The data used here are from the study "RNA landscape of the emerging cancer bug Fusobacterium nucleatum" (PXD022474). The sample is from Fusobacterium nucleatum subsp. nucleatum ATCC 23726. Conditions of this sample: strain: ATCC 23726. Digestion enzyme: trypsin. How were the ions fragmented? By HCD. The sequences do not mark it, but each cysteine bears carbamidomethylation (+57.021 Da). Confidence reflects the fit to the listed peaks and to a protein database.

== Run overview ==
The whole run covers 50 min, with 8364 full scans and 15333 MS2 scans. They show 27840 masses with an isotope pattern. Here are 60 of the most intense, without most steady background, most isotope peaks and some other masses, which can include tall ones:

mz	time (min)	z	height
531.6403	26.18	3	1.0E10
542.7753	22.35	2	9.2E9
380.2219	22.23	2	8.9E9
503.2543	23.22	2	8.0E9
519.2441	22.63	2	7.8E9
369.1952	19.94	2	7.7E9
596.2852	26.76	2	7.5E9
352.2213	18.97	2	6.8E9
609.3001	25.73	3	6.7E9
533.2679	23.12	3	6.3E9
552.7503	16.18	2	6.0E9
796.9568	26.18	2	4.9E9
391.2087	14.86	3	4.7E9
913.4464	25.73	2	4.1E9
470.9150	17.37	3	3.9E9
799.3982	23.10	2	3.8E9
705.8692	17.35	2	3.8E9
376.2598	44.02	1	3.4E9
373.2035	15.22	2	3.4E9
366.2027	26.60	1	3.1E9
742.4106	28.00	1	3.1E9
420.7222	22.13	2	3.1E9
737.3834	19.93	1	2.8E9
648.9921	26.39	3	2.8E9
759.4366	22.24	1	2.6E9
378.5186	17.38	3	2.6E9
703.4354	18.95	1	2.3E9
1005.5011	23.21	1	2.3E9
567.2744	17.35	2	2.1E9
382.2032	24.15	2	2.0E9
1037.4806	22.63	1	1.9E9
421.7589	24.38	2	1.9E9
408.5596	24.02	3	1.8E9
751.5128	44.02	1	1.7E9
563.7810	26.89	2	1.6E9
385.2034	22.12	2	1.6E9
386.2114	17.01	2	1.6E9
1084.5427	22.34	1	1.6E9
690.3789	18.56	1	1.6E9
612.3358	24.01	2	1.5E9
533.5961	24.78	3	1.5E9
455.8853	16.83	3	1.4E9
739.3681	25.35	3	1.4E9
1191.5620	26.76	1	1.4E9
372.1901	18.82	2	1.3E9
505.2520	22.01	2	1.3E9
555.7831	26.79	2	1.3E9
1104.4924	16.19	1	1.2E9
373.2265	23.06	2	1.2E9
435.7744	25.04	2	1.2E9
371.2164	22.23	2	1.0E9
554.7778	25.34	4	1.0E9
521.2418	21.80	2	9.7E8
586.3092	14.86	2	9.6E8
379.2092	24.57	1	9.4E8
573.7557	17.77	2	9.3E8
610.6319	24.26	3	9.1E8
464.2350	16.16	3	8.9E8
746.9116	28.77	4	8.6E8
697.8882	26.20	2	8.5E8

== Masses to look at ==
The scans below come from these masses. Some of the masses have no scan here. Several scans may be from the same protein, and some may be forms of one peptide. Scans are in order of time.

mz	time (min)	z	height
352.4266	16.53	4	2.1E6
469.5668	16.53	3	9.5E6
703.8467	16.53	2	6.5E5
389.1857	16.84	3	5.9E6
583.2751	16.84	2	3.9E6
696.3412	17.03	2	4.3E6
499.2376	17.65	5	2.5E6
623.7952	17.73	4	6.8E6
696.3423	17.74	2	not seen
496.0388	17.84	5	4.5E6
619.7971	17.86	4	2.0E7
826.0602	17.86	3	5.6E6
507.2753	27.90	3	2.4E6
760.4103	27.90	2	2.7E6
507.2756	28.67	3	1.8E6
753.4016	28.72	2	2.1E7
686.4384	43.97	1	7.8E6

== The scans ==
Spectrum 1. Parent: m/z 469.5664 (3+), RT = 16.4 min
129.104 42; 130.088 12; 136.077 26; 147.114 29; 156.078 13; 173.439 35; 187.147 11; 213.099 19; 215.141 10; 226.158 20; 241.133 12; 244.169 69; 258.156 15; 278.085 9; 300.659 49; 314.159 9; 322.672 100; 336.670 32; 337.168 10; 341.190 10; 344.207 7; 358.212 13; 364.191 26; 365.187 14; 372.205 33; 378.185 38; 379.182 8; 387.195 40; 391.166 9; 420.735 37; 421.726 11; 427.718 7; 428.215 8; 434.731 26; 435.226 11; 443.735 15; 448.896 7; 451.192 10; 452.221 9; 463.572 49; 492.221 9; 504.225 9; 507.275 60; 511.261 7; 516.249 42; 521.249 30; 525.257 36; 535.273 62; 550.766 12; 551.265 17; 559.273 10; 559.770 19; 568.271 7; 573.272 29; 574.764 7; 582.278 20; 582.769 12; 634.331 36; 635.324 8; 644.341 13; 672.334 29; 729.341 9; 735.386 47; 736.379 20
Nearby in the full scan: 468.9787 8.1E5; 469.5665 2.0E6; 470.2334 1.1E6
Top hit: TRNYHTLM[Dioxidation]NPK (fairly high)
Source protein: Major outer membrane protein (HMPREF0397_1003, D5RCR8)
Labelled peaks: y1-18 129.10 | y1-17 130.09 | imm Y 136.08 | y1 147.11 | int. TL-28 187.15 | int. TL 215.14 | y2-18 226.16 | b2-17 241.13 | y2 244.17 | b2 258.16 | int. M[Dioxidation]N 278.09 | b5^2 336.67 | y3-17 341.19 | a3 344.21 | y3 358.21 | b3 372.21 | b6-18^2 378.19 | b6^2 387.20 | y7-18^2 427.72 | y7-17^2 428.22 | b7-18^2 434.73 | b7-17^2 435.23 | b7^2 443.74 | precursor-18^3 463.57 | int. TLM[Dioxidation]N 492.22 | y4-17 504.23 | a4 507.28 | b8-18^2 516.25 | y4 521.25 | b8^2 525.26 | b4 535.27 | b9-18^2 573.27 | b9^2 582.28 | y5 634.33 | a5 644.34 | b5 672.33 | y6 735.39

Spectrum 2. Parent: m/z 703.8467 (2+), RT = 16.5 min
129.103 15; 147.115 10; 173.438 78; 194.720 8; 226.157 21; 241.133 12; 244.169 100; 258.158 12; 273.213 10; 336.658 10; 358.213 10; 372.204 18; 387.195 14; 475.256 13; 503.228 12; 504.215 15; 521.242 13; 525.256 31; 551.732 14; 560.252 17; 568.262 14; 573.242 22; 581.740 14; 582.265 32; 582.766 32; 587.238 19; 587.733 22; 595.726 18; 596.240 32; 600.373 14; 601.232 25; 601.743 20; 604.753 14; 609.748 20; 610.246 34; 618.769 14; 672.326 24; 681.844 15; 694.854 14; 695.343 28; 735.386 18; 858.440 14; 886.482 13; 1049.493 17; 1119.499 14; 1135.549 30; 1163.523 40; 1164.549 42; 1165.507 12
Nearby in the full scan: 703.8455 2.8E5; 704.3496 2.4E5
Same neutral mass as scan 1, in a different charge state and at about the same time. Recurring here: that scan's b6^2, b8^2, b9^2, y1, y2, y3, y4 and y6.
Top hit: TRNYHTLM[Dioxidation]NPK (fairly high)
Source protein: Major outer membrane protein (HMPREF0397_1003, D5RCR8)
Labelled peaks: y1-18 129.10 | y1 147.12 | y2-18 226.16 | b2-17 241.13 | y2 244.17 | b2 258.16 | b5^2 336.66 | y3 358.21 | b3 372.20 | b6^2 387.20 | y4-17 504.22 | y4 521.24 | b8^2 525.26 | b9^2 582.27 | b9^2+i 582.77 | b5 672.33 | precursor-18^2 694.85 | precursor-17^2 695.34 | y6 735.39 | b8 1049.49 | a9 1135.55 | b9 1163.52

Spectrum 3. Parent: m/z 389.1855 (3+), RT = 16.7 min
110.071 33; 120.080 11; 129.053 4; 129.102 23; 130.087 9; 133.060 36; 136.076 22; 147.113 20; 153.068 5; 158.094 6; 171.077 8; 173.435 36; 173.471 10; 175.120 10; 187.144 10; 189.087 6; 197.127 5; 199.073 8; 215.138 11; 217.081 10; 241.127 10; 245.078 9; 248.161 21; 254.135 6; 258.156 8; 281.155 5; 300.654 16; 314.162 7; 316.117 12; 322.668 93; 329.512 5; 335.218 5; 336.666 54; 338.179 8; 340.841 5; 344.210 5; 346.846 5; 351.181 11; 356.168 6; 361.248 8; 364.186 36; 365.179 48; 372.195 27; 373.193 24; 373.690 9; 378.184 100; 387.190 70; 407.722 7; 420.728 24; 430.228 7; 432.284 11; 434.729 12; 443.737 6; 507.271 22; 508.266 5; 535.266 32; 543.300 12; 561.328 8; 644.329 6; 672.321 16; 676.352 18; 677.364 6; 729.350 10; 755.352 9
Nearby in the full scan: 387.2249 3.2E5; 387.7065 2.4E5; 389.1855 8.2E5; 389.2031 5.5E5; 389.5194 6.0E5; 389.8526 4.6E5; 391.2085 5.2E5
Compared with scan 1, the neutral mass is about 241.14 Da lighter. Shared peaks include scan 1's b2, b3, b4, b5, b5^2, b6^2 and b7^2.
Top hit: TRNYHTLM[Oxidation]N (high)
Source protein: Major outer membrane protein (HMPREF0397_1003, D5RCR8)
Labelled peaks: imm H 110.07 | y1 133.06 | imm Y 136.08 | b2-17 241.13 | b2 258.16 | b5^2 336.67 | a3 344.21 | b3 372.20 | b6-18^2 378.18 | b6^2 387.19 | y4-64 430.23 | b7-18^2 434.73 | b7^2 443.74 | a4 507.27 | b4 535.27 | a5 644.33 | b5 672.32 | b6-18 755.35

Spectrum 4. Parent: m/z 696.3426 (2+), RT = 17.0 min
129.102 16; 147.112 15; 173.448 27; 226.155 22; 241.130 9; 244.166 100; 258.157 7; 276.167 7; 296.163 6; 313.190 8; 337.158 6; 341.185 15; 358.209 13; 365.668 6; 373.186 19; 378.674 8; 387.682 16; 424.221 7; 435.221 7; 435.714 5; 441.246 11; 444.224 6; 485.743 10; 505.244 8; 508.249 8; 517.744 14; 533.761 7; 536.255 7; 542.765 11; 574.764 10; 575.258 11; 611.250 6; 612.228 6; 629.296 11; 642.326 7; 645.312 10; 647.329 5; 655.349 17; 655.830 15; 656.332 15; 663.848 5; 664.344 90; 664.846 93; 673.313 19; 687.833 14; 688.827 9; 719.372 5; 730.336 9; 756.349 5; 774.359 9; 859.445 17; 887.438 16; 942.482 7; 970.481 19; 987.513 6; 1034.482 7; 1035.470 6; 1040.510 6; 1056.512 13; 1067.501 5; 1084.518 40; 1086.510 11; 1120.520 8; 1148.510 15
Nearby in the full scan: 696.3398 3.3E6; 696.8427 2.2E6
Against scan 1, the neutral mass is about 15.01 Da lighter. The peaks in common include scan 1's b2, y1, y2 and y3. Moved by the same mass, divided by the ion's charge: scan 1's b8^2 to 517.74, b9^2 to 574.76.
Top hit: TRN[Deamidated]YHTLM[Oxidation]NPK (high)
Source protein: Major outer membrane protein (HMPREF0397_1003, D5RCR8)
Labelled peaks: y1-18 129.10 | y1 147.11 | y2-18 226.16 | b2-17 241.13 | y2 244.17 | b2 258.16 | b5^2 337.16 | y3-17 341.19 | y3 358.21 | b3 373.19 | b6-18^2 378.67 | b6^2 387.68 | b7-18^2 435.22 | b7-17^2 435.71 | y4-64 441.25 | b7^2 444.22 | y4 505.24 | b8^2 517.74 | b4 536.26 | b9^2 574.76 | a5 645.31 | precursor-64^2 664.34 | precursor-64^2+i 664.85 | b5 673.31 | precursor-17^2 687.83 | y6 719.37 | b6-18 756.35 | b6 774.36 | a7 859.45 | b7 887.44 | b8-64 970.48 | b8 1034.48 | b9-64 1084.52 | a9 1120.52 | b9 1148.51

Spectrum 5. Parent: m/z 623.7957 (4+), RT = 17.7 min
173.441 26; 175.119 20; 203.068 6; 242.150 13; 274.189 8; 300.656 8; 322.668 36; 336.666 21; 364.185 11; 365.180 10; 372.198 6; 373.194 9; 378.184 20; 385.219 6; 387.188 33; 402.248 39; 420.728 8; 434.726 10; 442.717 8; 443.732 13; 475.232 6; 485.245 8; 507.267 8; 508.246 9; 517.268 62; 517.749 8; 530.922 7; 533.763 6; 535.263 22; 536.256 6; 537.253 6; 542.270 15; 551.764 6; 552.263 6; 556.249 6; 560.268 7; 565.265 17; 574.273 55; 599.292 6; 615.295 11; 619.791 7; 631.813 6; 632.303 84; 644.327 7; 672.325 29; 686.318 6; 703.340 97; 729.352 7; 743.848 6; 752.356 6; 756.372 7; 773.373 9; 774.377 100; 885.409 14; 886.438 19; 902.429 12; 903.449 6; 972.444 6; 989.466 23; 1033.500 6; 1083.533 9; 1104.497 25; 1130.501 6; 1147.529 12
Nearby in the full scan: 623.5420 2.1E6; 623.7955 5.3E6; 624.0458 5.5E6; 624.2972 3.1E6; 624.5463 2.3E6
Relative to scan 3, this peptide measures about 1326.62 Da heavier. Recurring here: that scan's b3, b4, b5, b5^2, b6^2 and b7^2.
Top hit: TRNYHTLM[Oxidation]NP[Oxidation]KDSQAADDQVR (medium)
Source protein: Major outer membrane protein (HMPREF0397_1003, D5RCR8), if the peptide is right
Labelled peaks: y1 175.12 | int. DS 203.07 | int. P[Oxidation]K 242.15 | y2 274.19 | b5^2 336.67 | b3 372.20 | b6-18^2 378.18 | y3-17 385.22 | b6^2 387.19 | y3 402.25 | b7-18^2 434.73 | y8-18^2 442.72 | b7^2 443.73 | a4 507.27 | b8-18^2 508.25 | b13^3 530.92 | b4 535.26 | b9-18^2 565.27 | b9^2 574.27 | y5 632.30 | a5 644.33 | b5 672.33 | y6-17 686.32 | y6 703.34 | b12-17^2 743.85 | b12^2 752.36 | y7-18 756.37 | b6 773.37 | y7 774.38 | y8-17 885.41 | y8 902.43 | y9-17 972.44 | y9 989.47 | b8 1033.50 | b9-64 1083.53 | y10 1104.50 | b9-17 1130.50 | b9 1147.53

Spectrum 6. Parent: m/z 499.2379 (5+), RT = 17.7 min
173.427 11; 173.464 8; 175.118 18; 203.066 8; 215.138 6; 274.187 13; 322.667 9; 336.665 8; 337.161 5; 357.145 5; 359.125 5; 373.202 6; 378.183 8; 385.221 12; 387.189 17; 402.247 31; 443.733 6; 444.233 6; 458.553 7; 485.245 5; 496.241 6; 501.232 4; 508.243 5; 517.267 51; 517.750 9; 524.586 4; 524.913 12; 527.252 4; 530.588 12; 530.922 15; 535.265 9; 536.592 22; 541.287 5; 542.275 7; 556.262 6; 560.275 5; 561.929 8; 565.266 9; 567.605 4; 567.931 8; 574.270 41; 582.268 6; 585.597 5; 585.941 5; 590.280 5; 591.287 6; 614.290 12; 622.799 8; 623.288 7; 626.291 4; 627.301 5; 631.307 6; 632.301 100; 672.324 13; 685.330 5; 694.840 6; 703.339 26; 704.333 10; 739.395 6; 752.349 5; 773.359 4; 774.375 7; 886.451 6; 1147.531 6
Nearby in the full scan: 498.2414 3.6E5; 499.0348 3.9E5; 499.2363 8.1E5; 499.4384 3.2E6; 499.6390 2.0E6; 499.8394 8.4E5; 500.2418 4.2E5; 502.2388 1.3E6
Compared with scan 3, this peptide measures about 1326.62 Da heavier. The peaks in common include scan 3's b4, b5, b5^2, b6^2 and b7^2.
Top hit: TRNYHTLM[Oxidation]NP[Oxidation]KDSQAADDQVR (medium)
Source protein: Major outer membrane protein (HMPREF0397_1003, D5RCR8), if the peptide is right
Labelled peaks: y1 175.12 | int. DS 203.07 | int. TL 215.14 | y2 274.19 | b5^2 336.67 | b6-18^2 378.18 | y3-17 385.22 | b6^2 387.19 | y3 402.25 | b7^2 443.73 | b7^2+i 444.23 | b8-18^2 508.24 | y4 517.27 | b13^3 530.92 | b4 535.27 | b9-18^2 565.27 | b9^2 574.27 | y5-18 614.29 | y5 632.30 | b5 672.32 | y6-18 685.33 | b11^2 694.84 | y6 703.34 | b12^2 752.35 | b6 773.36 | y7 774.38 | b7 886.45 | b9 1147.53

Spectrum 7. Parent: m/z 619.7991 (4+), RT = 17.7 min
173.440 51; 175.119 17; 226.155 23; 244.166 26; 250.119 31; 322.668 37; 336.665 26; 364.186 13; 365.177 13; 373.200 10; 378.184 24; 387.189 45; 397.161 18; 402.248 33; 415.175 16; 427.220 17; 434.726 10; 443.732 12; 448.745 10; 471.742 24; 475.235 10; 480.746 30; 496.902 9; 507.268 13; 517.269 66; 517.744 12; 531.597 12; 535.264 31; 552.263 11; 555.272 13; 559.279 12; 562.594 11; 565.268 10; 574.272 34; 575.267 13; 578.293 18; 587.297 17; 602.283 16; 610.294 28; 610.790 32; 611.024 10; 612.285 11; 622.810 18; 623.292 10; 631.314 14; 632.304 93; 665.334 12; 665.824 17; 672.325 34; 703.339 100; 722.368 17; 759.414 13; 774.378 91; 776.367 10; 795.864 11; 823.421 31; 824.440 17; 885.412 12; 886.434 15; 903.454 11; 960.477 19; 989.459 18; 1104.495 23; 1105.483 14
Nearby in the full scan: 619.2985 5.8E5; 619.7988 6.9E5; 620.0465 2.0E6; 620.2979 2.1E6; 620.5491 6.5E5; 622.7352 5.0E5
Compared with scan 3, this peptide measures about 1310.63 Da heavier. Recurring here: scan 3's b4, b5, b5^2, b6^2 and b7^2.
Top hit: TRNYHTLM[Oxidation]NPKDSQAADDQVR (high)
Source protein: Major outer membrane protein (HMPREF0397_1003, D5RCR8)
Labelled peaks: y1 175.12 | int. PK 226.16 | b5^2 336.67 | b6-18^2 378.18 | b6^2 387.19 | y3 402.25 | int. NYH 415.18 | b7-18^2 434.73 | b7^2 443.73 | a4 507.27 | y4 517.27 | b4 535.26 | b9-18^2 565.27 | b9^2 574.27 | y16^3 602.28 | y5 632.30 | y12^2 665.33 | b5 672.33 | y6 703.34 | y7 774.38 | y14^2 795.86 | y8-17 885.41 | y9 989.46 | y10 1104.50

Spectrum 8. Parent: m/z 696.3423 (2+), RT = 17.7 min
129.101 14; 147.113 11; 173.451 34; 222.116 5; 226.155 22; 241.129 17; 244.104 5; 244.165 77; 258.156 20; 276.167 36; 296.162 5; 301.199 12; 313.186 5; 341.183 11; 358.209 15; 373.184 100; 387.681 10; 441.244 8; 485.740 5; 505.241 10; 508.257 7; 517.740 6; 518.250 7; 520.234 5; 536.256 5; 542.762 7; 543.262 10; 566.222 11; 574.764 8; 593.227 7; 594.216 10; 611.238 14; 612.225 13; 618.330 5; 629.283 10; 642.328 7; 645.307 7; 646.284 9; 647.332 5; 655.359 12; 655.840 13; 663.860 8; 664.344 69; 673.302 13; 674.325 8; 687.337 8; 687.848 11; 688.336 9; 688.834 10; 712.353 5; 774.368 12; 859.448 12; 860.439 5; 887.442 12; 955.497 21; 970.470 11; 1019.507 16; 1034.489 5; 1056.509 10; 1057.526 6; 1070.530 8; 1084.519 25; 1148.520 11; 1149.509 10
Same precursor as scan 4. Recurring here: that scan's b8, b8^2, b9, b9^2, y1, y2, y3 and y4.
Top hit: TRN[Deamidated]YHTLM[Oxidation]NPK (high)
Source protein: Major outer membrane protein (HMPREF0397_1003, D5RCR8)
Labelled peaks: y1-18 129.10 | y1 147.11 | y2-18 226.16 | b2-17 241.13 | y2 244.17 | b2 258.16 | y3-17 341.18 | y3 358.21 | b3 373.18 | b6^2 387.68 | y4-64 441.24 | y4 505.24 | b8^2 517.74 | b4 536.26 | b9^2 574.76 | y5 618.33 | precursor-64^2 664.34 | b5 673.30 | precursor-18^2 687.34 | b6 774.37 | a7 859.45 | b7 887.44 | y8-64 955.50 | b8-64 970.47 | y8 1019.51 | b8 1034.49 | y9-64 1070.53 | b9-64 1084.52 | b9 1148.52

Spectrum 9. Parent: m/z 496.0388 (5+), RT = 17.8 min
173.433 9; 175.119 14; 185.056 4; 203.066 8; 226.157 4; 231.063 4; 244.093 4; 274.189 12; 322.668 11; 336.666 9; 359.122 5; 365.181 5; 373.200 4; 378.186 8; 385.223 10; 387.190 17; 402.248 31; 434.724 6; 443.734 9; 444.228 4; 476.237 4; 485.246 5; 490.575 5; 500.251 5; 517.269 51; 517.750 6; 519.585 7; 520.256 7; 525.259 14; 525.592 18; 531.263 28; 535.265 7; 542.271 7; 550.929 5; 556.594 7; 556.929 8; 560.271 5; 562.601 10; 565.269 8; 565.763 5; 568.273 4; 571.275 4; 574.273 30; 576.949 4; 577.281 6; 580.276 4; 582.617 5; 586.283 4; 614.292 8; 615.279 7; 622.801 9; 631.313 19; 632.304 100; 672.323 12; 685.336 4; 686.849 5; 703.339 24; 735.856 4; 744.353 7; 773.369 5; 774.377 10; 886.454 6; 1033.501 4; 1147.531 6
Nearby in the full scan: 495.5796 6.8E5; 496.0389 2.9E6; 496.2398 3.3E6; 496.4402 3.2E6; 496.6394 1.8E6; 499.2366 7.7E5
Same neutral mass as scan 7, at another charge and at about the same time. Recurring here: scan 7's b7^2, b9^2, y1, y3, y4, y5, y6 and y7.
Top hit: TRNYHTLM[Oxidation]NPKDSQAADDQVR (high)
Source protein: Major outer membrane protein (HMPREF0397_1003, D5RCR8)
Labelled peaks: y1 175.12 | int. DS-18 185.06 | int. DS 203.07 | int. PK 226.16 | int. DD 231.06 | int. DQ 244.09 | y2 274.19 | b5^2 336.67 | int. DDQ 359.12 | b6-18^2 378.19 | y3-17 385.22 | b6^2 387.19 | y3 402.25 | b7-18^2 434.72 | b7^2 443.73 | y4-17 500.25 | y4 517.27 | b13^3 525.59 | b4 535.27 | b9-18^2 565.27 | b9-17^2 565.76 | b14^3 568.27 | int. RNYH 571.28 | b9^2 574.27 | y5-18 614.29 | y5-17 615.28 | b10^2 622.80 | y5 632.30 | b5 672.32 | y6-18 685.34 | b11^2 686.85 | y6 703.34 | b12-17^2 735.86 | b12^2 744.35 | b6 773.37 | y7 774.38 | b7 886.45 | b8 1033.50 | b9 1147.53

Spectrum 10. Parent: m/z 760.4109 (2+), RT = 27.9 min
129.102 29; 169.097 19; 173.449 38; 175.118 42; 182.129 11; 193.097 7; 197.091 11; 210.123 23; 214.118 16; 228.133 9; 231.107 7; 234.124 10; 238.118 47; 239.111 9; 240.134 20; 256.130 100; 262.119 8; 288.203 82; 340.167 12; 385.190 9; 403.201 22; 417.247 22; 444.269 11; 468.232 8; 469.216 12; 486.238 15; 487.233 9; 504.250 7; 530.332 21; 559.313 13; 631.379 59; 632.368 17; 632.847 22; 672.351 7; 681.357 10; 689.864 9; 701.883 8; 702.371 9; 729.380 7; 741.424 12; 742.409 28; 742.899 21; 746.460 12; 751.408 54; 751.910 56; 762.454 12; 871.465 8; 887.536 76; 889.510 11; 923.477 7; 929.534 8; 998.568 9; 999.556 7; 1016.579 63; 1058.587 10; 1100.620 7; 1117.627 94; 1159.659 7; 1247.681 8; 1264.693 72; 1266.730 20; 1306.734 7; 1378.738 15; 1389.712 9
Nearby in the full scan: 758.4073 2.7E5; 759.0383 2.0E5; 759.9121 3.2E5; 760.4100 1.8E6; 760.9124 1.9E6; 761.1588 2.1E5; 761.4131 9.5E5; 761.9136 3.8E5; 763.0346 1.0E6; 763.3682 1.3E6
Top hit: [Acetyl]-VNFTEKQTLEIR (fairly high)
Source protein: Major outer membrane protein (HMPREF0397_1003, D5RCR8)
Labelled peaks: y1 175.12 | a2 228.13 | int. NF-28 234.12 | b2-18 238.12 | b2 256.13 | int. NF 262.12 | y2 288.20 | b3-18 385.19 | b3 403.20 | y3 417.25 | y7^2 444.27 | b4-18 486.24 | b8-17^2 487.23 | b4 504.25 | y4 530.33 | y9^2 559.31 | y5 631.38 | y10^2 632.85 | y11-17^2 681.36 | y11^2 689.86 | y6-18 741.42 | y6-17 742.41 | precursor-18^2 751.41 | precursor-17^2 751.91 | y7 887.54 | y8-18 998.57 | y8-17 999.56 | y8 1016.58 | y9 1117.63 | y10-17 1247.68 | y10 1264.69 | y11 1378.74

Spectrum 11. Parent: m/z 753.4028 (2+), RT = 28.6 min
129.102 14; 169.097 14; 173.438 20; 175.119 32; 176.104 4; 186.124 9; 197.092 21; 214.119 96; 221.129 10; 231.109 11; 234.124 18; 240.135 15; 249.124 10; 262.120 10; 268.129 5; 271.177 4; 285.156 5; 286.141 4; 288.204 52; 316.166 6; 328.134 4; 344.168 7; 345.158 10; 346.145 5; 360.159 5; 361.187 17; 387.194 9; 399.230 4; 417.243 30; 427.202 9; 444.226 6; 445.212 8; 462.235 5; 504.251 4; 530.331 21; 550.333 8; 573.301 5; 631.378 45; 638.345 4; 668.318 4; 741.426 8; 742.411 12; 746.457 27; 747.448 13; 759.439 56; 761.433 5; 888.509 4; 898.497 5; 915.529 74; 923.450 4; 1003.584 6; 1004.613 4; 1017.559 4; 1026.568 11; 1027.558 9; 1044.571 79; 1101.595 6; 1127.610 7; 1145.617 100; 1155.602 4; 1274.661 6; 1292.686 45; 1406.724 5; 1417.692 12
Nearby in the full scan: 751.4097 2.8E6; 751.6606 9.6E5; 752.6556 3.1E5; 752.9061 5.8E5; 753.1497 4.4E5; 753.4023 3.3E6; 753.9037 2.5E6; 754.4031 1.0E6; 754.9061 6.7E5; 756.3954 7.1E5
Compared with scan 10, this peptide measures about 14.02 Da lighter. Recurring here: that scan's y1, y2, y3, y4 and y5.
Top hit: VNFTEK[Formyl]QTLEIR (fairly high)
Source protein: Major outer membrane protein (HMPREF0397_1003, D5RCR8)
Labelled peaks: y1 175.12 | a2 186.12 | b2-17 197.09 | b2 214.12 | int. FT-28 221.13 | int. NF-28 234.12 | int. FT 249.12 | int. NF 262.12 | int. EK[Formyl]-18 268.13 | y2-17 271.18 | int. K[Formyl]Q 285.16 | int. EK[Formyl] 286.14 | y2 288.20 | b3 361.19 | y3 417.24 | b4-18 444.23 | b4-17 445.21 | b4 462.24 | y4 530.33 | y5 631.38 | y6-18 741.43 | y6-17 742.41 | y6 759.44 | y7-17 898.50 | y7 915.53 | y8-18 1026.57 | y8 1044.57 | y9-18 1127.61 | y9 1145.62 | y10-18 1274.66 | y10 1292.69 | y11 1406.72

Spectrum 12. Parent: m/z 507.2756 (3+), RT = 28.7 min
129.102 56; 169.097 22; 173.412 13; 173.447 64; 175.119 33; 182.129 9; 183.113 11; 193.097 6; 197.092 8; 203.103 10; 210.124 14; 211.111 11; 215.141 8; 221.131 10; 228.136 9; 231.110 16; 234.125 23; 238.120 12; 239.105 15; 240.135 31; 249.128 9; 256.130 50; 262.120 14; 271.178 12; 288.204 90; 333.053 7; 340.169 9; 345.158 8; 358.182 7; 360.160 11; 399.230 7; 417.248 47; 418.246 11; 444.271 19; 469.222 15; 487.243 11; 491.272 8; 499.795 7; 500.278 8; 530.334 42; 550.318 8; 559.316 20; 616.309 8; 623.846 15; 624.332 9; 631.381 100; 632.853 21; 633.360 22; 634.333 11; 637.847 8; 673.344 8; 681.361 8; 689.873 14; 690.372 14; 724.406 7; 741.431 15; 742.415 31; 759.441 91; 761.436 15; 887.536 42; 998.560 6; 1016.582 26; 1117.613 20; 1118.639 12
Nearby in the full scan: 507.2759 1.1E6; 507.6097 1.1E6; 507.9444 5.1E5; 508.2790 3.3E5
Same neutral mass as scan 10, in a different charge state. Recurring here: scan 10's y4, y5, y7, y7^2, y8, y9^2, y10^2 and y11^2.
Top hit: [Acetyl]-VNFTEKQTLEIR (medium)
Source protein: Major outer membrane protein (HMPREF0397_1003, D5RCR8), if the peptide is right
Labelled peaks: y1 175.12 | int. TL 215.14 | a2 228.14 | int. NF-28 234.13 | b2-18 238.12 | b2-17 239.11 | b2 256.13 | int. NF 262.12 | y2-17 271.18 | y2 288.20 | y3 417.25 | y7^2 444.27 | b8-17^2 487.24 | y8-17^2 500.28 | y4 530.33 | y9-18^2 550.32 | y9^2 559.32 | y10-18^2 623.85 | y10-17^2 624.33 | y5 631.38 | y10^2 632.85 | y10^2+i 633.36 | y11-17^2 681.36 | y11^2 689.87 | y11^2+i 690.37 | y6-18 741.43 | y6-17 742.42 | y6 759.44 | y7 887.54 | y8-18 998.56 | y8 1016.58

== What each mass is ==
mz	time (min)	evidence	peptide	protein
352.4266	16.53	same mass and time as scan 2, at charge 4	TRNYHTLM[Dioxidation]NPK	Major outer membrane protein (D5RCR8)
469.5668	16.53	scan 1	TRNYHTLM[Dioxidation]NPK	Major outer membrane protein (D5RCR8)
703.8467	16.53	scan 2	TRNYHTLM[Dioxidation]NPK	Major outer membrane protein (D5RCR8)
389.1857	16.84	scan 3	TRNYHTLM[Oxidation]N	Major outer membrane protein (D5RCR8)
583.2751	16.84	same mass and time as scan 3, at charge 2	TRNYHTLM[Oxidation]N	Major outer membrane protein (D5RCR8)
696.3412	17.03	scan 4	TRN[Deamidated]YHTLM[Oxidation]NPK	Major outer membrane protein (D5RCR8)
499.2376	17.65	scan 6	TRNYHTLM[Oxidation]NP[Oxidation]KDSQAADDQVR (uncertain)	Major outer membrane protein (D5RCR8), if the peptide is right
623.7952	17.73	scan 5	TRNYHTLM[Oxidation]NP[Oxidation]KDSQAADDQVR (uncertain)	Major outer membrane protein (D5RCR8), if the peptide is right
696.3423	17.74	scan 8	TRN[Deamidated]YHTLM[Oxidation]NPK	Major outer membrane protein (D5RCR8)
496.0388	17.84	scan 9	TRNYHTLM[Oxidation]NPKDSQAADDQVR	Major outer membrane protein (D5RCR8)
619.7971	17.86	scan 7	TRNYHTLM[Oxidation]NPKDSQAADDQVR	Major outer membrane protein (D5RCR8)
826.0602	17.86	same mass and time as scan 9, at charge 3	TRNYHTLM[Oxidation]NPKDSQAADDQVR	Major outer membrane protein (D5RCR8)
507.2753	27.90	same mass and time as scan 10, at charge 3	[Acetyl]-VNFTEKQTLEIR	Major outer membrane protein (D5RCR8)
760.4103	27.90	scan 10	[Acetyl]-VNFTEKQTLEIR	Major outer membrane protein (D5RCR8)
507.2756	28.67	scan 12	[Acetyl]-VNFTEKQTLEIR (uncertain)	Major outer membrane protein (D5RCR8), if the peptide is right
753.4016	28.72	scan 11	VNFTEK[Formyl]QTLEIR	Major outer membrane protein (D5RCR8)
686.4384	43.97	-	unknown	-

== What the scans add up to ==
- Scans 1, 2, 3, 4, 7, 8, 9, 10 and 11: 4 peptides of Major outer membrane protein (HMPREF0397_1003, D5RCR8). These scans cover residues 100-132 of its 368 residues. Scans 5, 6 and 12 may belong here too.